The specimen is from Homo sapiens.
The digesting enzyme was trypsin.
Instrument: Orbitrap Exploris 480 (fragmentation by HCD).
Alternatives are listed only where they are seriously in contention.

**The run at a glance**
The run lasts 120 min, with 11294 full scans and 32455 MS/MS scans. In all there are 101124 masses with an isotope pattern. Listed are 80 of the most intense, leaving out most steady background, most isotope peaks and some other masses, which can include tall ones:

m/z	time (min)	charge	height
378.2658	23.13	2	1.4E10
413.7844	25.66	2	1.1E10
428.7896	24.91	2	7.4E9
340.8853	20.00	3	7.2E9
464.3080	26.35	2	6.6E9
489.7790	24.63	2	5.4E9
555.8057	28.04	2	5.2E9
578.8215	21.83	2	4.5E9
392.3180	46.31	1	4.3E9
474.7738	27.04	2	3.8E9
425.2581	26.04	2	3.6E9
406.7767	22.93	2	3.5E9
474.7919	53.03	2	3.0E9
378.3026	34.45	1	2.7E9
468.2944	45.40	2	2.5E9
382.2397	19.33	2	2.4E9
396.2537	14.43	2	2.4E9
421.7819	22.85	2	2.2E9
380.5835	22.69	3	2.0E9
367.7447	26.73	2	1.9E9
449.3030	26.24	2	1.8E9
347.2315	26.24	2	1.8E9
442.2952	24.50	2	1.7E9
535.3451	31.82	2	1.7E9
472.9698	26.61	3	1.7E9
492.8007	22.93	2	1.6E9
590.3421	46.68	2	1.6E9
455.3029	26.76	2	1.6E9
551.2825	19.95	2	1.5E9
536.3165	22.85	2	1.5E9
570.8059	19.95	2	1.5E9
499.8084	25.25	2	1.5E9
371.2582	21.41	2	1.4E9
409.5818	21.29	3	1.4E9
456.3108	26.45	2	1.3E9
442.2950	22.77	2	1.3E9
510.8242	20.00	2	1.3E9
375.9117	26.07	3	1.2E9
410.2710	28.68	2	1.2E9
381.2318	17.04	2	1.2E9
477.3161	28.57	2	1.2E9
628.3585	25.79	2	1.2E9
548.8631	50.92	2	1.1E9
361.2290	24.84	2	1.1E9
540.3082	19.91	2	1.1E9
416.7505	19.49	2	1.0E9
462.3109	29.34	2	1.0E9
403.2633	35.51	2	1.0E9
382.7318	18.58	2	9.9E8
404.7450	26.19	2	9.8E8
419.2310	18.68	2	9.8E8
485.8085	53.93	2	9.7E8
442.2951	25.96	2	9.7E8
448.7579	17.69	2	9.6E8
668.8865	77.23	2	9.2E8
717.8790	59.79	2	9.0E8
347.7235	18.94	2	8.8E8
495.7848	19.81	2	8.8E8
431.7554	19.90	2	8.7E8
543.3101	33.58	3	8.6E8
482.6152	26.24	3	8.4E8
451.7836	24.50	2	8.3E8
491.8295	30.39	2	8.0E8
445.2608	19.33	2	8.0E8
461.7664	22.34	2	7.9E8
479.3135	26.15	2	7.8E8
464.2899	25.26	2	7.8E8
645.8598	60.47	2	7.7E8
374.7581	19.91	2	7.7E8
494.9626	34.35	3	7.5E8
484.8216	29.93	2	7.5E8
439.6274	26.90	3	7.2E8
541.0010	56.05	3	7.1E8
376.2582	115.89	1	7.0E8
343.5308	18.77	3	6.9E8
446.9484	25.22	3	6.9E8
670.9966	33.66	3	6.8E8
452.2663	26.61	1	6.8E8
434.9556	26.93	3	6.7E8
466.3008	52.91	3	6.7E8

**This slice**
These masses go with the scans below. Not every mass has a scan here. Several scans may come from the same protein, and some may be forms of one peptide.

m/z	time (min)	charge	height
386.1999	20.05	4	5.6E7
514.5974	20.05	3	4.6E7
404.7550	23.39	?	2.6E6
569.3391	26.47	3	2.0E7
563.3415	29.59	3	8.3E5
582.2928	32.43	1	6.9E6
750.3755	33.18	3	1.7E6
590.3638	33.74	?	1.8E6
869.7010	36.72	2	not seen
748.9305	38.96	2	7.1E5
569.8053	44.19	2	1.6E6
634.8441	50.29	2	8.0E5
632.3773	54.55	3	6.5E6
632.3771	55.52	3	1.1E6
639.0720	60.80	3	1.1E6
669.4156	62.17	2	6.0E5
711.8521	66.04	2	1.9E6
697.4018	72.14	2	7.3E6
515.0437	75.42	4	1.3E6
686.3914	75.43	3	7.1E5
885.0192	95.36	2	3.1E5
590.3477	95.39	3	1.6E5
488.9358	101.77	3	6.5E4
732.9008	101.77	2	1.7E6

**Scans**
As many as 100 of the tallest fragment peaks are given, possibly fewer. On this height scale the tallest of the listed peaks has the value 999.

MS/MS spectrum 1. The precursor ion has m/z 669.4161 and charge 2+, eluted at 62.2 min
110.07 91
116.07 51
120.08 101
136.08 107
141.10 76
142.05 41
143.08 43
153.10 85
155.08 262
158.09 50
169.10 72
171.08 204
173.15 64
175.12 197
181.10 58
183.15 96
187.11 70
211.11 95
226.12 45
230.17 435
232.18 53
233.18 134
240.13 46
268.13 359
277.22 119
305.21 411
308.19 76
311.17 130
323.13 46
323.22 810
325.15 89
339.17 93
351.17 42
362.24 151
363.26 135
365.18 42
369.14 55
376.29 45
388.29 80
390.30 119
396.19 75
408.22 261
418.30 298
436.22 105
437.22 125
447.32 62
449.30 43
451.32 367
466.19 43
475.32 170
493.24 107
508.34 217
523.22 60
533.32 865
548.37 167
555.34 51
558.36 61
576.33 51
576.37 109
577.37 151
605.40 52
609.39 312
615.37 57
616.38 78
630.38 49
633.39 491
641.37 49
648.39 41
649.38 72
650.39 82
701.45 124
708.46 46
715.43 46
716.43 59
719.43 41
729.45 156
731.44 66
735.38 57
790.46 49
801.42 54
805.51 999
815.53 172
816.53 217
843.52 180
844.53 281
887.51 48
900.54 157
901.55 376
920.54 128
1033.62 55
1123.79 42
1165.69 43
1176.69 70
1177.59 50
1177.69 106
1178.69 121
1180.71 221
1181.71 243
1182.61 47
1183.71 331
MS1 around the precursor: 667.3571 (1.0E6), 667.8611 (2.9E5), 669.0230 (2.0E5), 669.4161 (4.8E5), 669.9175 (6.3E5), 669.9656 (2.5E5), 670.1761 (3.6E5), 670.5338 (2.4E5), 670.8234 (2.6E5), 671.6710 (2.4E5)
Peak labels: 305.21 = tag ion, 390.30 = a1, 418.30 = b1, 451.32 = y1, 508.34 = y2, 533.32 = b2, 609.39 = y3, 630.38 = b3, 701.45 = a4, 708.46 = y4, 729.45 = b4, 805.51 = y5, 887.51 = b6, 920.54 = y6
Candidate peptides:
1. [TMTpro]-LDPVTGK[TMTpro], probability 45%
2. [TMTpro]-IDPVTGK[TMTpro], probability 45%
3. another sequence or form, probability 10%
Protein: Small ribosomal subunit protein uS17m (MRPS17, Q9Y2R5) (or a close relative)

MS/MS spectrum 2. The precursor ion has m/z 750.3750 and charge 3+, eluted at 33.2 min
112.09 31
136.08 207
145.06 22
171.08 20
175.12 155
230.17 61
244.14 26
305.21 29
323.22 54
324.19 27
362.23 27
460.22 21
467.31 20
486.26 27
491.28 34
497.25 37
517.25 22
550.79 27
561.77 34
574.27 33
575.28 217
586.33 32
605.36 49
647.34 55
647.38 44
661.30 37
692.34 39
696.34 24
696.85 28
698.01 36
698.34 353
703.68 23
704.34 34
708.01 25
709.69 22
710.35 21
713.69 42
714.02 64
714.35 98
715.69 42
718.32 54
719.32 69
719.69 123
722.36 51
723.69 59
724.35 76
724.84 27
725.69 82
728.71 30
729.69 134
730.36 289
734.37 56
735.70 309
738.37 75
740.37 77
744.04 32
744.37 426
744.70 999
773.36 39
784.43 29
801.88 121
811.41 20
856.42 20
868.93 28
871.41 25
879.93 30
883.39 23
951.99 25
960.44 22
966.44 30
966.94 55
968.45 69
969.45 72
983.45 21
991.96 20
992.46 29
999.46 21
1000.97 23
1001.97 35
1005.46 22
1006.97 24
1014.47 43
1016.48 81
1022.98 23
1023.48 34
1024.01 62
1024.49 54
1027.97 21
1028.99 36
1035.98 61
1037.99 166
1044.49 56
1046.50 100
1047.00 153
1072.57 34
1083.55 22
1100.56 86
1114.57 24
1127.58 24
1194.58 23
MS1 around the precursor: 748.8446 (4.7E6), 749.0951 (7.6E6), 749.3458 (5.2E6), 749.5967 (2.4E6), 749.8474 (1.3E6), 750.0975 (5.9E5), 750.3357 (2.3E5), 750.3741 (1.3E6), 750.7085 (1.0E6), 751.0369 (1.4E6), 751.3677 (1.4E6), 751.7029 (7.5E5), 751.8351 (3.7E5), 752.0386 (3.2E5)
Peak labels: none
Candidate peptides: not identified

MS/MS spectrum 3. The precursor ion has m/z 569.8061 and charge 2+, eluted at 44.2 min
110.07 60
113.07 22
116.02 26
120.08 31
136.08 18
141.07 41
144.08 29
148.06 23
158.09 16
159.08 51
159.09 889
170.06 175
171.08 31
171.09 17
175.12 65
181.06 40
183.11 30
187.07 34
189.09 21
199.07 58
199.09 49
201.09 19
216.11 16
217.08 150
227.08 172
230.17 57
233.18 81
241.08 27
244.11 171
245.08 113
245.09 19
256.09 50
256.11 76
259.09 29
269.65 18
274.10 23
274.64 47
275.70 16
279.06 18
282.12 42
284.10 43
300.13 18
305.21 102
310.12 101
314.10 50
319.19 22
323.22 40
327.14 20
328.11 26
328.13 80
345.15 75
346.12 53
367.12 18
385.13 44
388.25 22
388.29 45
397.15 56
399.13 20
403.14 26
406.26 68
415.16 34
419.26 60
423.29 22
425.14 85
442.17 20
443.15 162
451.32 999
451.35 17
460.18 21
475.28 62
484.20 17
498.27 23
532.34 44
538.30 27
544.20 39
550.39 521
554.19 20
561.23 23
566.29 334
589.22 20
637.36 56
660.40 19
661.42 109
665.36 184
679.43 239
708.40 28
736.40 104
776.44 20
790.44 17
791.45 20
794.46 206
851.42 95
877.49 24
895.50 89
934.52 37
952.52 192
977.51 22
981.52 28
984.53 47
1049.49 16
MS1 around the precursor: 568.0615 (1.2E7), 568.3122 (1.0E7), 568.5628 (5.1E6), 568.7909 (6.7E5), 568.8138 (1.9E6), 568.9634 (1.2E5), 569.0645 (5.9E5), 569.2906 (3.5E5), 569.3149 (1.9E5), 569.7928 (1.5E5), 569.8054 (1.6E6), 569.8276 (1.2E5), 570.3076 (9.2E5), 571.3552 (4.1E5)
Peak labels: 141.07 = int. GT-H2O, 159.08 = int. GT, 159.09 = imm(W), 189.09 = int. TD-CO, 199.07 = int. TD-H2O, 216.11 = a2, 217.08 = int. TD, 244.11 = b2, 245.08 = int. DE, 256.09 = int. GTD-H2O, 274.10 = int. GTD, 305.21 = tag ion, 327.14 = b3-H2O, 328.11 = int. TDE-H2O, 345.15 = b3, 346.12 = int. TDE, 403.14 = int. GTDE, 442.17 = b4-H2O, 451.32 = y1, 460.18 = b4, 550.39 = y2, 561.23 = a5, 589.22 = b5, 661.42 = y3-H2O, 679.43 = y3, 776.44 = y4-H2O, 794.46 = y4, 877.49 = y5-H2O, 895.50 = y5, 934.52 = y6-H2O, 952.52 = y6
Candidate peptides:
1. WGTDEVK[TMTpro], probability 99%
Protein: Annexin A4 (ANXA4, P09525)

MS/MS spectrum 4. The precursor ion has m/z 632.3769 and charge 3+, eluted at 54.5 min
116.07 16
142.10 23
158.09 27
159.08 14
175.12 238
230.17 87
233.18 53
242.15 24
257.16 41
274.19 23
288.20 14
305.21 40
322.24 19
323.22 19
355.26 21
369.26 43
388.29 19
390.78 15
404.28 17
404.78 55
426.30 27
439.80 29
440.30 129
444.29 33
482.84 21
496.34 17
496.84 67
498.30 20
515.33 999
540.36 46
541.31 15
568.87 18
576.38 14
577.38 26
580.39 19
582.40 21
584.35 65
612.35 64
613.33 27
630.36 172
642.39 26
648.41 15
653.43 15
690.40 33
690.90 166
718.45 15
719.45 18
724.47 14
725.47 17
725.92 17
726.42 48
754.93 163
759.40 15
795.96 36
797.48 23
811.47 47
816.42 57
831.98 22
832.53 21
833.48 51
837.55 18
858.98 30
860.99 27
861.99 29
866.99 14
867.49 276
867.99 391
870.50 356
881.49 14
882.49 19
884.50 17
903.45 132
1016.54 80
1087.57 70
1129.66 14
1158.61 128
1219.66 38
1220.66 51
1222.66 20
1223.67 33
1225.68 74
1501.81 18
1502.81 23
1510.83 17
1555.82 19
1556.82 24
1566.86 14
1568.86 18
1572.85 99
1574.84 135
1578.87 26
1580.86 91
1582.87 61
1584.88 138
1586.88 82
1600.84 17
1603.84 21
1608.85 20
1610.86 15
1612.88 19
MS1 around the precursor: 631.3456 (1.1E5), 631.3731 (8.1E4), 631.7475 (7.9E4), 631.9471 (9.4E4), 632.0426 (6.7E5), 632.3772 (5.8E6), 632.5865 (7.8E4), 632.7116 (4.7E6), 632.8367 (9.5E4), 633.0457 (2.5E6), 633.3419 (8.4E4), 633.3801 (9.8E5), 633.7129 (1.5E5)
Peak labels: 158.09 = y1-NH3, 175.12 = y1, 242.15 = int. AGL, 257.16 = y2-NH3, 274.19 = y2, 305.21 = tag ion, 369.26 = b1 2+, 404.78 = b2 2+, 440.30 = b3 2+, 444.29 = y4, 496.84 = b4 2+, 498.30 = y5-NH3, 515.33 = y5, 540.36 = b5 2+, 568.87 = b6 2+, 613.33 = y6-NH3, 630.36 = y6, 690.90 = b8 2+, 726.42 = b9 2+, 754.93 = b10 2+, 759.40 = y7, 811.47 = b11 2+, 816.42 = y8, 903.45 = y9, 1016.54 = y10, 1087.57 = y11, 1158.61 = y12
Candidate peptides:
1. [TMTpro]-K[TMTpro]AAISGEN[Deamidated]AGLVR, probability 99%
Protein: Inter-alpha-trypsin inhibitor heavy chain H1 (ITIH1, P19827)

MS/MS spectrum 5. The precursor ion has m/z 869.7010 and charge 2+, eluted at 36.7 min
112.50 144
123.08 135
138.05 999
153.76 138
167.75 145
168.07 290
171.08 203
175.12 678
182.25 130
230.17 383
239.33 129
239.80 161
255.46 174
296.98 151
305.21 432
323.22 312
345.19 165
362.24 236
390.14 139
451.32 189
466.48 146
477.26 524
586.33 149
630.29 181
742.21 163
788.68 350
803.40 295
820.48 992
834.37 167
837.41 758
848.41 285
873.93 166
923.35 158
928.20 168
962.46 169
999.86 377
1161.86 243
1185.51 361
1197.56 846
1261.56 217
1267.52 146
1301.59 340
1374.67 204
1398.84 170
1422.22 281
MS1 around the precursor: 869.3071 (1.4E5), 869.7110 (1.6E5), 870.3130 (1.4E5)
Peak labels: none
Candidate peptides: unassigned

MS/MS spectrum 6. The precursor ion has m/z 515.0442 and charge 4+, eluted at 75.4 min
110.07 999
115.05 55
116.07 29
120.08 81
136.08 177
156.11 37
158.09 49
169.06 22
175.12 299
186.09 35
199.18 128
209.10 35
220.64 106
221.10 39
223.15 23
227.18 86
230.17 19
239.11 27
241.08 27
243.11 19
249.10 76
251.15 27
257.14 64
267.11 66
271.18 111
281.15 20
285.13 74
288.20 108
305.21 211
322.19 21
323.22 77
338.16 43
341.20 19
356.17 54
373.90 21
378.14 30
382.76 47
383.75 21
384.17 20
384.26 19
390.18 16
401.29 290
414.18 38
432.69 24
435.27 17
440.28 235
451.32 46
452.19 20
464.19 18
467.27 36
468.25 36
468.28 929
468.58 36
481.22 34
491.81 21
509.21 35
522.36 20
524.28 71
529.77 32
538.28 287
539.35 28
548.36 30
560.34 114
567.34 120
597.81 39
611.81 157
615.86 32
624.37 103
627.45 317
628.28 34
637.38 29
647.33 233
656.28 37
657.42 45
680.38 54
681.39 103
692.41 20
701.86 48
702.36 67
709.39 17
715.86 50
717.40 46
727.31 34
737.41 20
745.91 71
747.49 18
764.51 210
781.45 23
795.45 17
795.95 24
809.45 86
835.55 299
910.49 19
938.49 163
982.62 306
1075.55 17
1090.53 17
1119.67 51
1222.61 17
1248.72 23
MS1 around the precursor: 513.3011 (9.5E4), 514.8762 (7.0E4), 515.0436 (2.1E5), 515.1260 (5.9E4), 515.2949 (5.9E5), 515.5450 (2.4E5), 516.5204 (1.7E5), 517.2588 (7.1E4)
Peak labels: 110.07 = imm(H), 115.05 = int. GG, 120.08 = imm(F), 136.08 = imm(Y), 158.09 = y1-NH3, 175.12 = y1, 186.09 = int. GQ, 199.18 = int. LL-CO, 209.10 = int. AH, 223.15 = int. HL-CO, 227.18 = int. LL, 239.11 = int. EH-CO, 243.11 = int. GGQ, 249.10 = int. EH-H2O, 251.15 = int. HL, 257.14 = int. HF-CO, 267.11 = int. EH, 271.18 = y2-NH3, 285.13 = int. HF, 288.20 = y2, 305.21 = tag ion, 322.19 = int. AHL, 356.17 = int. HFA, 373.90 = y9 3+, 382.76 = y6 2+, 384.26 = y3-NH3, 401.29 = y3, 414.18 = int. EHF, 435.27 = int. AHLL, 440.28 = a1, 452.19 = int. GQEH, 468.28 = b1, 491.81 = y8 2+, 529.77 = b7-NH3 2+, 538.28 = b7 2+, 539.35 = a2, 560.34 = y9 2+, 567.34 = b2, 611.81 = b8 2+, 615.86 = y10-H2O 2+, 624.37 = b3, 627.45 = y5, 647.33 = b9 2+, 680.38 = y11-NH3 2+, 681.39 = b4, 715.86 = b10 2+, 717.40 = y12 2+, 737.41 = y13-NH3 2+, 745.91 = y13 2+, 747.49 = y6-NH3, 764.51 = y6, 781.45 = a5, 795.45 = y14 2+, 795.95 = y14 2+ iso1, 809.45 = b5, 835.55 = y7, 910.49 = a6, 938.49 = b6, 982.62 = y8, 1075.55 = b7, 1119.67 = y9, 1222.61 = b8, 1248.72 = y10
Candidate peptides:
1. [TMTpro]-YVGGQEHFAHLLILR, probability 99%
Protein: Alpha-1-acid glycoprotein 1 (ORM1, P02763)

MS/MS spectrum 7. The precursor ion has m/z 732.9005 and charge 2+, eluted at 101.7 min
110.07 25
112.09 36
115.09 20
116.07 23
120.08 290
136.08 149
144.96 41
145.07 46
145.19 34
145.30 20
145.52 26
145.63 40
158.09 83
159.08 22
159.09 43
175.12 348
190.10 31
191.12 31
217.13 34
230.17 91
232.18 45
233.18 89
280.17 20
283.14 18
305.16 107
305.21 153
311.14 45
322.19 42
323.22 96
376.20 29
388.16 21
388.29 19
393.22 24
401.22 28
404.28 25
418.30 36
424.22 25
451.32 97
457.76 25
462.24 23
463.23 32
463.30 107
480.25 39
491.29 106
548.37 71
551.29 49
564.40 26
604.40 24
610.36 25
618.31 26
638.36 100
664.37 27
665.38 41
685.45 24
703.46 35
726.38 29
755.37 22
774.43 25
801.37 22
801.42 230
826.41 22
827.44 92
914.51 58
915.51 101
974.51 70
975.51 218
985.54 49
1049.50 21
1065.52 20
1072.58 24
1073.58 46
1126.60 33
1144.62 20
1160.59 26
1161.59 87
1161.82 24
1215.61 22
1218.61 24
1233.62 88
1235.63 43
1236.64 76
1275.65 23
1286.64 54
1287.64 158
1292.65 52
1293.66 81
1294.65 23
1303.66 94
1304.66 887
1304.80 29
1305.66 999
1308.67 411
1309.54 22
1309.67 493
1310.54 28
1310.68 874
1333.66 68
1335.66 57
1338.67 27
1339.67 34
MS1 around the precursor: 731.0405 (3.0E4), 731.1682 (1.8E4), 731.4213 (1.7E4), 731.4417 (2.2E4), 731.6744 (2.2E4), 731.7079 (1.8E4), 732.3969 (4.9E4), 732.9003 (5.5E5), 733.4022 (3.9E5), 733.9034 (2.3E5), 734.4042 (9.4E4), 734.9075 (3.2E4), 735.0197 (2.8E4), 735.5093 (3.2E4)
Peak labels: 112.09 = imm(R-NH3), 120.08 = imm(F), 136.08 = imm(Y), 158.09 = y1-NH3, 159.09 = imm(W), 175.12 = y1, 305.16 = y2-NH3, 305.21 = tag ion, 322.19 = y2, 376.20 = y3-NH3, 393.22 = y3, 424.22 = int. FYI, 462.24 = y4-H2O, 463.23 = y4-NH3, 463.30 = a1, 480.25 = y4, 491.29 = b1, 551.29 = y5, 610.36 = a2, 638.36 = b2, 664.37 = y6, 801.42 = b3, 827.44 = y7, 914.51 = b4, 974.51 = y8, 985.54 = b5, 1072.58 = b6
Candidate peptides:
1. [TMTpro]-WFYIASAFR, probability 99%
Protein: Alpha-1-acid glycoprotein 1 (ORM1, P02763) (or a close relative)

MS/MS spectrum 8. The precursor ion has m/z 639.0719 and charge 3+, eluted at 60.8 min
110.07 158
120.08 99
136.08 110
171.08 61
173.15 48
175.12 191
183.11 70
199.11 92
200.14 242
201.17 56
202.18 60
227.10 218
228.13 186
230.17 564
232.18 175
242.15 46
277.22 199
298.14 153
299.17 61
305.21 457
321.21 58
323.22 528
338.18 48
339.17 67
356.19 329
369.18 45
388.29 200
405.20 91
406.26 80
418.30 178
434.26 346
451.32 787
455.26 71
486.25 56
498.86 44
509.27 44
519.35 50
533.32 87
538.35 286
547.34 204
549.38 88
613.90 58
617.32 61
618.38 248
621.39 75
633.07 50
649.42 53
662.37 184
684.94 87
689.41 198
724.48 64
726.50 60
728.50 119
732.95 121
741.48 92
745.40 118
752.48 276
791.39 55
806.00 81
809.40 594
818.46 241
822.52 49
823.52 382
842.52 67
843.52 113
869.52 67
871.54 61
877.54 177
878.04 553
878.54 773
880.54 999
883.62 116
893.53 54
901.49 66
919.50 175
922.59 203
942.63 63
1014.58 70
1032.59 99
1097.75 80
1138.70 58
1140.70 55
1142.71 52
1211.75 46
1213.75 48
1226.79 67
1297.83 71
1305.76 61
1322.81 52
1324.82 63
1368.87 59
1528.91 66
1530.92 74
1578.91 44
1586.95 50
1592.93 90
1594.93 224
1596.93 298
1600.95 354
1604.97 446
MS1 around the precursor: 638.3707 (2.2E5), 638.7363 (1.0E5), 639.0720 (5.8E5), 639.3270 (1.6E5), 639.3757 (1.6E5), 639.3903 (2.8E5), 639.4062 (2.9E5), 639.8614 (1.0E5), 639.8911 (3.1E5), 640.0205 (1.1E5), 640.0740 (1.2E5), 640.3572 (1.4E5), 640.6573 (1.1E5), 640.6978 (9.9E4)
Peak labels: 305.21 = tag ion, 406.26 = a1, 434.26 = b1, 451.32 = y1, 498.86 = y3 2+, 519.35 = a2, 547.34 = b2, 549.38 = y4 2+, 613.90 = y5 2+, 618.38 = b3, 633.07 = precursor-H2O 3+, 649.42 = y6 2+, 684.94 = y7 2+, 689.41 = b4, 732.95 = b8 2+, 741.48 = y8 2+, 818.46 = b5, 883.62 = y2, 901.49 = b6-H2O, 919.50 = b6, 1014.58 = b7-H2O, 1032.59 = b7, 1097.75 = y4, 1226.79 = y5, 1297.83 = y6, 1368.87 = y7
Candidate peptides:
1. [TMTpro]-ELAAQ[Deamidated]TIK[TMTpro]K[TMTpro], probability 99%
Protein: Inter-alpha-trypsin inhibitor heavy chain H1 (ITIH1, P19827)

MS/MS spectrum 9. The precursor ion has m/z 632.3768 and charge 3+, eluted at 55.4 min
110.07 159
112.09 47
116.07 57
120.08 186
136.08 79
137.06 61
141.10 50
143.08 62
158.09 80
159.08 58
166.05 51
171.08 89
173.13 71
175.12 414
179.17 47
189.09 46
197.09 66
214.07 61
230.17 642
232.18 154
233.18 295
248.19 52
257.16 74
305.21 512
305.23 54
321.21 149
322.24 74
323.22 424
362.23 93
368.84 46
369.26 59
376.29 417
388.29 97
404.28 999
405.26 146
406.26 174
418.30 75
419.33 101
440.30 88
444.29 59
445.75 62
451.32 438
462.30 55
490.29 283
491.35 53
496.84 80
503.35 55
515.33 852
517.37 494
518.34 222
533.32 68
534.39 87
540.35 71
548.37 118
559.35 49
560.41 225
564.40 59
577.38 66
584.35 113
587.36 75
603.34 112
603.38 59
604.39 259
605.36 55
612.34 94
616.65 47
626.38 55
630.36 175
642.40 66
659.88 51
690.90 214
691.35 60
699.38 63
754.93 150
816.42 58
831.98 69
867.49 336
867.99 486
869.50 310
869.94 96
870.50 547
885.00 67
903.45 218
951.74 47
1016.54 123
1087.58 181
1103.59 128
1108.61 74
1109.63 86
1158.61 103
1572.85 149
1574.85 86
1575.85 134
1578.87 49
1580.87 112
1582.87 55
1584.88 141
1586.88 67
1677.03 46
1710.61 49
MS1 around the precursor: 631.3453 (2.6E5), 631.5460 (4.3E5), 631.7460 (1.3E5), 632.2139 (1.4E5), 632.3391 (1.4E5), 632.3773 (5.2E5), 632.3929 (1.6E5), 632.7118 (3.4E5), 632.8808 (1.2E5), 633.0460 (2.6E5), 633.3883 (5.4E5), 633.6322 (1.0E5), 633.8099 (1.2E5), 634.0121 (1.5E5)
Same precursor as scan 4. The peaks in common include that scan's y4, y5, y6, y8, y9, y10, y11 and y12.
Peak labels: 112.09 = imm(R-NH3), 158.09 = y1-NH3, 175.12 = y1, 257.16 = y2-NH3, 305.21 = tag ion, 369.26 = b1 2+, 440.30 = b3 2+, 444.29 = y4, 496.84 = b4 2+, 515.33 = y5, 540.35 = b5 2+, 626.38 = precursor-H2O 3+, 630.36 = y6, 690.90 = b8 2+, 754.93 = b10 2+, 816.42 = y8, 903.45 = y9, 1016.54 = y10, 1087.58 = y11, 1158.61 = y12
Candidate peptides:
1. [TMTpro]-K[TMTpro]AAISGEN[Deamidated]AGLVR, probability 99%
Protein: Inter-alpha-trypsin inhibitor heavy chain H1 (ITIH1, P19827)

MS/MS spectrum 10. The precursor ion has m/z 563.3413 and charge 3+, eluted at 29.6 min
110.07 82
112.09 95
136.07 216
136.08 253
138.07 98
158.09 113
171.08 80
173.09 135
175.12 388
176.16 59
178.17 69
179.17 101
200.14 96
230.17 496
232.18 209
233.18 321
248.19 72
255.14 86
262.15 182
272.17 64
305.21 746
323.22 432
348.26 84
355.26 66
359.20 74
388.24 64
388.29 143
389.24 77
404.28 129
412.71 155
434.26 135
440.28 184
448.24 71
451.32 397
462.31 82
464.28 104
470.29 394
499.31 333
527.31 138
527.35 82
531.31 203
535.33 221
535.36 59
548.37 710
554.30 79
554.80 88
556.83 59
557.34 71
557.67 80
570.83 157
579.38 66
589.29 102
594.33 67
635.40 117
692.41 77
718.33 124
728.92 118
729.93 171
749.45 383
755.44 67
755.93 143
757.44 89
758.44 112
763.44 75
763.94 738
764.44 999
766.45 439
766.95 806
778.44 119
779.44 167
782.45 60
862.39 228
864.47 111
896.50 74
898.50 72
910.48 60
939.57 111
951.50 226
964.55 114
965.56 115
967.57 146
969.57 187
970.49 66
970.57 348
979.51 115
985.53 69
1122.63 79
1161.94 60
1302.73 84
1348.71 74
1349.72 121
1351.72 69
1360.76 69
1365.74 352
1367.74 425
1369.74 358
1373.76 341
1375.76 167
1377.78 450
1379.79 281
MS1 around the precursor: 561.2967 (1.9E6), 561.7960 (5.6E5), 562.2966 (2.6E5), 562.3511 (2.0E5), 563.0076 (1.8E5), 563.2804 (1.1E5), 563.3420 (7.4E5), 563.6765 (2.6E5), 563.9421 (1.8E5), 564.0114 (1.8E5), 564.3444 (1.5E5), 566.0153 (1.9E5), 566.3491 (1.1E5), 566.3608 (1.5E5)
Peak labels: 305.21 = tag ion, 451.32 = y1, 470.29 = b3 2+, 527.31 = b4 2+, 548.37 = y2, 557.34 = precursor-H2O 3+, 557.67 = precursor-NH3 3+, 570.83 = b5 2+, 635.40 = y3, 749.45 = y4, 864.47 = y5, 939.57 = b3, 951.50 = y6, 1122.63 = b5-H2O
Candidate peptides:
1. [TMTpro]-K[TMTpro]SDNSPK[TMTpro], probability 99%
Protein: Pleckstrin (PLEK, P08567)

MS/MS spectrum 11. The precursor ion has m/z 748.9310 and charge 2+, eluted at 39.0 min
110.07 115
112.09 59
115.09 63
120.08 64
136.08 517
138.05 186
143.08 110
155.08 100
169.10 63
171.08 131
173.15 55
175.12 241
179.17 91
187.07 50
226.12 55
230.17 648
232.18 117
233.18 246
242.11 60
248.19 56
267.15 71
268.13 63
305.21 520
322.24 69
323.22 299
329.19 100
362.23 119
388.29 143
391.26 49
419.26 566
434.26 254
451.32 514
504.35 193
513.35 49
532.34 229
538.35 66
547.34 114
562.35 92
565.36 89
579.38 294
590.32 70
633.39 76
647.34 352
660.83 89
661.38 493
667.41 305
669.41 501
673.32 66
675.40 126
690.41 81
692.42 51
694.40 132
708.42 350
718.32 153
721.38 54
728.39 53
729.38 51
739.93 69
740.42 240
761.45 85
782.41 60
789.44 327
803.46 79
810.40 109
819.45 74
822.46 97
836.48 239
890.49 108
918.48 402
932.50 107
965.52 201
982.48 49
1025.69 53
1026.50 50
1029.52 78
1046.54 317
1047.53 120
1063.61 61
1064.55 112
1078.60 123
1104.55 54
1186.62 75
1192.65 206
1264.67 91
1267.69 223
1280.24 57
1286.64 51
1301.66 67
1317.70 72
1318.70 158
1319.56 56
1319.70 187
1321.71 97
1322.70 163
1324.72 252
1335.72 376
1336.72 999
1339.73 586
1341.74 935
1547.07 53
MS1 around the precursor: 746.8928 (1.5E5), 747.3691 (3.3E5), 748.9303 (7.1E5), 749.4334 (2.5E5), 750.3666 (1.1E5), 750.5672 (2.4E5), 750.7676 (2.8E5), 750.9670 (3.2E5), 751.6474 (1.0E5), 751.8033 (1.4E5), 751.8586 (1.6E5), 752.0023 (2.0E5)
Peak labels: 305.21 = tag ion, 434.26 = b1, 451.32 = y1, 547.34 = b2, 565.36 = y2, 675.40 = b3, 694.40 = y3, 739.93 = precursor-H2O 2+, 740.42 = precursor-NH3 2+, 803.46 = b4, 822.46 = y4, 932.50 = b5, 1029.52 = b6-NH3, 1046.54 = b6, 1063.61 = y6
Candidate peptides:
1. [TMTpro]-ELQQENK[TMTpro], probability 90%
Protein: Synaptonemal complex protein 1 (SYCP1, Q15431) (or a close relative)

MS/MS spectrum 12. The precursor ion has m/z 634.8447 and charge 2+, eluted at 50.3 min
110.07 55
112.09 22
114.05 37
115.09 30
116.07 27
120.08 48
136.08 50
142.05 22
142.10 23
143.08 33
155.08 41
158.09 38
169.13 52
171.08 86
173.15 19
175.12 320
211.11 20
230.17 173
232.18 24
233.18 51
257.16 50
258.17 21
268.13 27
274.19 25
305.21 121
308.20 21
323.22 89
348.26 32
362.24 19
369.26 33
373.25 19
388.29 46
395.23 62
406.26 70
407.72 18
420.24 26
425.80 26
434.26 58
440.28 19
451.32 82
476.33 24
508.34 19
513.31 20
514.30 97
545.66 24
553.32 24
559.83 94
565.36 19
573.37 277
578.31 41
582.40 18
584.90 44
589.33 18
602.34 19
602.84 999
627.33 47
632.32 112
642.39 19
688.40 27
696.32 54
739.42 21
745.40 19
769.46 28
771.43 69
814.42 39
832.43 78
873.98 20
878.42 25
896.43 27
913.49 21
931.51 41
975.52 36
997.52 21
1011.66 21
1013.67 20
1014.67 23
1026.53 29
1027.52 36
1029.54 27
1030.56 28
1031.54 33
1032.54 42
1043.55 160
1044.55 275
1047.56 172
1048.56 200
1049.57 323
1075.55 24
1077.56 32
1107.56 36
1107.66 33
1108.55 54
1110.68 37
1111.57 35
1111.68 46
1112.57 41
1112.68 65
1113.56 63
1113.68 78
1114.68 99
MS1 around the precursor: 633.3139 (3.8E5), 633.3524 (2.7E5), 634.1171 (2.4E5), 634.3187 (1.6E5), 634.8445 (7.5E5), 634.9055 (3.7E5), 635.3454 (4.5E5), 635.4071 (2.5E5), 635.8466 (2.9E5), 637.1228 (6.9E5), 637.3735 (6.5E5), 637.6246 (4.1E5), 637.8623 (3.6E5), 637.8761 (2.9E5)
Peak labels: 112.09 = imm(R-NH3), 158.09 = y1-NH3, 175.12 = y1, 257.16 = y2-NH3, 274.19 = y2, 305.21 = tag ion, 373.25 = y3, 406.26 = a1, 434.26 = b1, 573.37 = y5, 602.84 = precursor-CH4SO 2+, 632.32 = b3-CH4SO, 688.40 = y6, 696.32 = b3, 745.40 = b4-CH4SO, 771.43 = y7-CH4SO, 832.43 = b5-CH4SO, 878.42 = b5-H2O, 896.43 = b5, 931.51 = b6-CH4SO
Candidate peptides:
1. [TMTpro]-EM[Oxidation]DLSVVR, probability 99%
Protein: Nuclear factor NF-kappa-B p105 subunit (NFKB1, P19838)

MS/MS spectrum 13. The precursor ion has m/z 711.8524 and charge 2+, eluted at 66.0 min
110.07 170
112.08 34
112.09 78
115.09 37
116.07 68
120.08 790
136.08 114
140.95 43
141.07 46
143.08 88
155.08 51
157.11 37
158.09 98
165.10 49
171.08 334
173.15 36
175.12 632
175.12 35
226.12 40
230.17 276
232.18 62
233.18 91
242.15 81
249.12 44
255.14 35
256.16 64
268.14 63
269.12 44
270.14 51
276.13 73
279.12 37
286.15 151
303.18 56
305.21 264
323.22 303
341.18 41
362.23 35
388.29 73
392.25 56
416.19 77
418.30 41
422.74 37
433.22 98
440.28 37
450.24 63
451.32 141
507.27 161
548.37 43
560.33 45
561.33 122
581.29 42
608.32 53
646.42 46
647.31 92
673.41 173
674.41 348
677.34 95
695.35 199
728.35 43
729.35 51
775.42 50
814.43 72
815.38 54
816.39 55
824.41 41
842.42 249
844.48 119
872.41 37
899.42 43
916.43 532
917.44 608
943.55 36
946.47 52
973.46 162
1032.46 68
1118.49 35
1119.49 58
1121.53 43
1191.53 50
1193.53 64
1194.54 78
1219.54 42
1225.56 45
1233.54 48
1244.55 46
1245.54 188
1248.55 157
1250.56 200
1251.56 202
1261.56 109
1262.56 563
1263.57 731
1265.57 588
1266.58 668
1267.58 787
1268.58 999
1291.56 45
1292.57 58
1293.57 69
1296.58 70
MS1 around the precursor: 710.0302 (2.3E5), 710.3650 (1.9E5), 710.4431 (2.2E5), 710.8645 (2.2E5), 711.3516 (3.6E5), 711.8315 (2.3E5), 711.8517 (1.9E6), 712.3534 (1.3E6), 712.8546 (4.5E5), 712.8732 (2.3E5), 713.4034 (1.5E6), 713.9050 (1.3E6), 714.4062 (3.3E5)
Peak labels: 112.09 = imm(R-NH3), 120.08 = imm(F), 157.11 = y1-H2O, 158.09 = y1-NH3, 175.12 = y1, 286.15 = y2-NH3, 303.18 = y2, 305.21 = tag ion, 392.25 = b1, 433.22 = y3-NH3, 450.24 = y3, 507.27 = b2, 581.29 = y4, 608.32 = b3, 677.34 = b4-H2O, 695.35 = b4, 728.35 = y5, 814.43 = a5, 815.38 = y6, 816.39 = y6 iso1, 824.41 = b5-H2O, 842.42 = b5, 916.43 = y7, 917.44 = y7 iso1, 973.46 = b6
Candidate peptides:
1. [TMTpro]-SDTSFMFQR, probability 99%
Protein: Annexin A4 (ANXA4, P09525)

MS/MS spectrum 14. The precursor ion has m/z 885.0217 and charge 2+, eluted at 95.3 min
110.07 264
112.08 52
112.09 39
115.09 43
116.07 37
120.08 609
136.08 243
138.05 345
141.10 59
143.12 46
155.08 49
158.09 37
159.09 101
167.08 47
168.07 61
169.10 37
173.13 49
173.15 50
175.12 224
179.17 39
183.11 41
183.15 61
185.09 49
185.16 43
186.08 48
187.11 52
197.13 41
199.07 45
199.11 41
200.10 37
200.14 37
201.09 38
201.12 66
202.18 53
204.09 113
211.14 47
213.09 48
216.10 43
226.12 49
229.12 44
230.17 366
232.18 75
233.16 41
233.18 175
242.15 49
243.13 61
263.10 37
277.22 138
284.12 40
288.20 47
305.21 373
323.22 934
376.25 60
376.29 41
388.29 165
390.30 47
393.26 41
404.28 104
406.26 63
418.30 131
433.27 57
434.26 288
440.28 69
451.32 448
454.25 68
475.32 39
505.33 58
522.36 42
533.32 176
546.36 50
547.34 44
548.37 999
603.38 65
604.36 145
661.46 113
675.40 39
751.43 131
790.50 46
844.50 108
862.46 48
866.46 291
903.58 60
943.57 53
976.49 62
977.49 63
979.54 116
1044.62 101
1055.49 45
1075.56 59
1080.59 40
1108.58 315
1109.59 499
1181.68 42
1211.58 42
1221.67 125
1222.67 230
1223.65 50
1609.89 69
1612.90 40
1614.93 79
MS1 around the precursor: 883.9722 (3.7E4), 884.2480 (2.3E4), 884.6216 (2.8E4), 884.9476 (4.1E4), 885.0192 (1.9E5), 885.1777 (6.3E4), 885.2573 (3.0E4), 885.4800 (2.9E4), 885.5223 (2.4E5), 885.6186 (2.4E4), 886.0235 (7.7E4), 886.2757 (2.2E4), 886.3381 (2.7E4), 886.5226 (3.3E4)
Peak labels: 120.08 = imm(F), 305.21 = tag ion, 406.26 = a1, 434.26 = b1, 451.32 = y1, 505.33 = a2, 533.32 = b2, 548.37 = y2, 604.36 = b3, 661.46 = y3, 751.43 = b4, 790.50 = y4, 866.46 = b5, 903.58 = y5, 979.54 = b6, 1080.59 = a7, 1108.58 = b7, 1221.67 = b8
Candidate peptides:
1. [TMTpro]-EVAFDLEIPK[TMTpro], probability 99%
Protein: Inter-alpha-trypsin inhibitor heavy chain H1 (ITIH1, P19827)

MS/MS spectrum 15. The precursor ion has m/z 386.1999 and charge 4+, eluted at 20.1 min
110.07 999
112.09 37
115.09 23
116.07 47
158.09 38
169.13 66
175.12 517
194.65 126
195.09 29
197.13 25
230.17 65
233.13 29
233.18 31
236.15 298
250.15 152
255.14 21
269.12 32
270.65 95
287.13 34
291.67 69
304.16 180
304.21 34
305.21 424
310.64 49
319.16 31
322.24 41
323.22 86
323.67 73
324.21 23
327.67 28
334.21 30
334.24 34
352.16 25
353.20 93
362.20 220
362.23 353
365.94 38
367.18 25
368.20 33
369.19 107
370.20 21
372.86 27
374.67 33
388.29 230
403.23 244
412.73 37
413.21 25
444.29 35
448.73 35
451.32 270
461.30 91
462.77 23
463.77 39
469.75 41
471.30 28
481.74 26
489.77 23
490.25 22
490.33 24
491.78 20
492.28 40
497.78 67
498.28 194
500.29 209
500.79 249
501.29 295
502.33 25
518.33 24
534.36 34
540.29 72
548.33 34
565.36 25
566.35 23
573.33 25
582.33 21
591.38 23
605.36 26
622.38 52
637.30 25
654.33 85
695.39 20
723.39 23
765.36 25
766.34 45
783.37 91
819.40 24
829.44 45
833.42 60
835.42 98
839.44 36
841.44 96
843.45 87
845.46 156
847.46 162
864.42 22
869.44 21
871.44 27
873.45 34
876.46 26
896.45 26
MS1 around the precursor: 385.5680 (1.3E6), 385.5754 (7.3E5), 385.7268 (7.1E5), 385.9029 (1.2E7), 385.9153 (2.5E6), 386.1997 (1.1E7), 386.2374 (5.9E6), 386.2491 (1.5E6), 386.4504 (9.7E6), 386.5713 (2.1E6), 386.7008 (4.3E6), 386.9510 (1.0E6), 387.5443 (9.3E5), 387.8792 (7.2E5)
Peak labels: 110.07 = imm(H), 112.09 = imm(R-NH3), 158.09 = y1-NH3, 175.12 = y1, 250.15 = b2 2+, 270.65 = y4 2+, 287.13 = y2-NH3, 304.16 = y2, 305.21 = tag ion, 319.16 = y5-NH3 2+, 323.67 = b3 2+, 327.67 = y5 2+, 334.24 = a1, 362.23 = b1, 370.20 = precursor-CH4SO 4+, 403.23 = y3, 448.73 = y7 2+, 471.30 = a2, 540.29 = y4, 582.33 = b3-CH4SO, 637.30 = y5-NH3, 654.33 = y5, 765.36 = y6-H2O, 766.34 = y6-NH3, 783.37 = y6, 896.45 = y7
Candidate peptides:
1. [TMTpro]-GHM[Oxidation]LENHVER, probability 99%
Protein: Inter-alpha-trypsin inhibitor heavy chain H1 (ITIH1, P19827)

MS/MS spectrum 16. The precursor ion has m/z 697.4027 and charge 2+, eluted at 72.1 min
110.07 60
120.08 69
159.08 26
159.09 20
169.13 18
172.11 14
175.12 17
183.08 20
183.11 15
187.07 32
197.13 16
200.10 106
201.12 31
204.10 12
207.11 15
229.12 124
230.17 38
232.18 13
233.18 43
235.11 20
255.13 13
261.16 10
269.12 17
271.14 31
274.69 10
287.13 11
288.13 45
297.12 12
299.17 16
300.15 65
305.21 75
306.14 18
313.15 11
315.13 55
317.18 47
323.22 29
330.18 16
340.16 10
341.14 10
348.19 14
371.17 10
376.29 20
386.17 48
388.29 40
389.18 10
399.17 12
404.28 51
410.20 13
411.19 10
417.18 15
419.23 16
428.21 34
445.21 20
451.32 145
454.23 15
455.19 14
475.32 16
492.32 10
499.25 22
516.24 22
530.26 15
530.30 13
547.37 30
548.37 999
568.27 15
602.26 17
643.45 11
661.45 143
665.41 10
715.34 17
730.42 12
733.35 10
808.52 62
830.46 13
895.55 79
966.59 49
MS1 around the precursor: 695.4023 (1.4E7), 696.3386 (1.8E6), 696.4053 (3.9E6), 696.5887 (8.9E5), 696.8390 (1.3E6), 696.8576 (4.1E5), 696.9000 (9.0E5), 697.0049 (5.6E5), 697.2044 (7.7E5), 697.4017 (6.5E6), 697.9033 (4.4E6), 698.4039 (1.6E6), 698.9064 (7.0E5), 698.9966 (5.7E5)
Peak labels: 120.08 = imm(F), 159.08 = int. AS, 172.11 = int. AQ-CO, 187.07 = int. DA, 200.10 = int. AQ, 201.12 = a2, 207.11 = int. SF-CO, 229.12 = b2, 235.11 = int. SF, 261.16 = int. FL, 269.12 = int. QAS-H2O, 271.14 = int. AQA, 287.13 = int. QAS, 288.13 = int. ASF-H2O, 300.15 = b3, 305.21 = tag ion, 306.14 = int. ASF, 315.13 = int. DAQ, 330.18 = int. SFL-H2O, 348.19 = int. SFL, 386.17 = int. DAQA, 410.20 = b4-H2O, 411.19 = b4-NH3, 419.23 = int. ASFL, 428.21 = b4, 451.32 = y1, 499.25 = b5, 548.37 = y2, 568.27 = b6-H2O, 643.45 = y3-H2O, 661.45 = y3, 715.34 = b7-H2O, 733.35 = b7, 808.52 = y4, 895.55 = y5, 966.59 = y6
Candidate peptides:
1. LDAQASFLPK[TMTpro], probability 99%
Protein: Inter-alpha-trypsin inhibitor heavy chain H1 (ITIH1, P19827)

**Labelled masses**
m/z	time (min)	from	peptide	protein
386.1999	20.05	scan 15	[TMTpro]-GHM[Oxidation]LENHVER	ITIH1
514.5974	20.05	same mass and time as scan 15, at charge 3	[TMTpro]-GHM[Oxidation]LENHVER	ITIH1
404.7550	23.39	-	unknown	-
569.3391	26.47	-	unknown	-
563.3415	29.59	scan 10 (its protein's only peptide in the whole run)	[TMTpro]-K[TMTpro]SDNSPK[TMTpro]	PLEK (rests on one peptide)
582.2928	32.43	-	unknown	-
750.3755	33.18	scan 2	unknown	-
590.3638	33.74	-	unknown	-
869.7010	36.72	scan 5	unknown	-
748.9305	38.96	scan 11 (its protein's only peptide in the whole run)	[TMTpro]-ELQQENK[TMTpro]	SYCP1 (or a close relative) (rests on one peptide)
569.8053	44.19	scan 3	WGTDEVK[TMTpro]	ANXA4
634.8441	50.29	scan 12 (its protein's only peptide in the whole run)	[TMTpro]-EM[Oxidation]DLSVVR	NFKB1 (rests on one peptide)
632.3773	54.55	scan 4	[TMTpro]-K[TMTpro]AAISGEN[Deamidated]AGLVR	ITIH1
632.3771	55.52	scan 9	[TMTpro]-K[TMTpro]AAISGEN[Deamidated]AGLVR	ITIH1
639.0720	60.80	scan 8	[TMTpro]-ELAAQ[Deamidated]TIK[TMTpro]K[TMTpro]	ITIH1
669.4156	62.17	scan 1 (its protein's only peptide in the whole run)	[TMTpro]-LDPVTGK[TMTpro] (I or L uncertain)	MRPS17 (or a close relative) (rests on one peptide)
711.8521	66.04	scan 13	[TMTpro]-SDTSFMFQR	ANXA4
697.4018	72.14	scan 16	LDAQASFLPK[TMTpro]	ITIH1
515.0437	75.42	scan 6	[TMTpro]-YVGGQEHFAHLLILR	ORM1
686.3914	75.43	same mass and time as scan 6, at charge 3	[TMTpro]-YVGGQEHFAHLLILR	ORM1
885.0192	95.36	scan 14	[TMTpro]-EVAFDLEIPK[TMTpro]	ITIH1
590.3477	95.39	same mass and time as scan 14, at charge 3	[TMTpro]-EVAFDLEIPK[TMTpro]	ITIH1
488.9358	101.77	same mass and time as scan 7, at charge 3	[TMTpro]-WFYIASAFR	ORM1 (or a close relative)
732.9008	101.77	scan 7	[TMTpro]-WFYIASAFR	ORM1 (or a close relative)

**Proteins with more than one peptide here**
- Scans 3 and 13: 2 peptides of Annexin A4 (ANXA4, P09525). These scans cover residues 142-150 and 186-192 of its 319 residues.
- Scans 4, 8, 9, 14, 15 and 16: 5 peptides of Inter-alpha-trypsin inhibitor heavy chain H1 (ITIH1, P19827). These scans cover residues 84-93, 125-137, 205-223 and 555-564 of its 911 residues.
- Scans 6 and 7: 2 peptides of Alpha-1-acid glycoprotein 1 (ORM1, P02763). These scans cover residues 43-51 and 109-123 of its 201 residues. 1 of the peptides could also come from a close relative.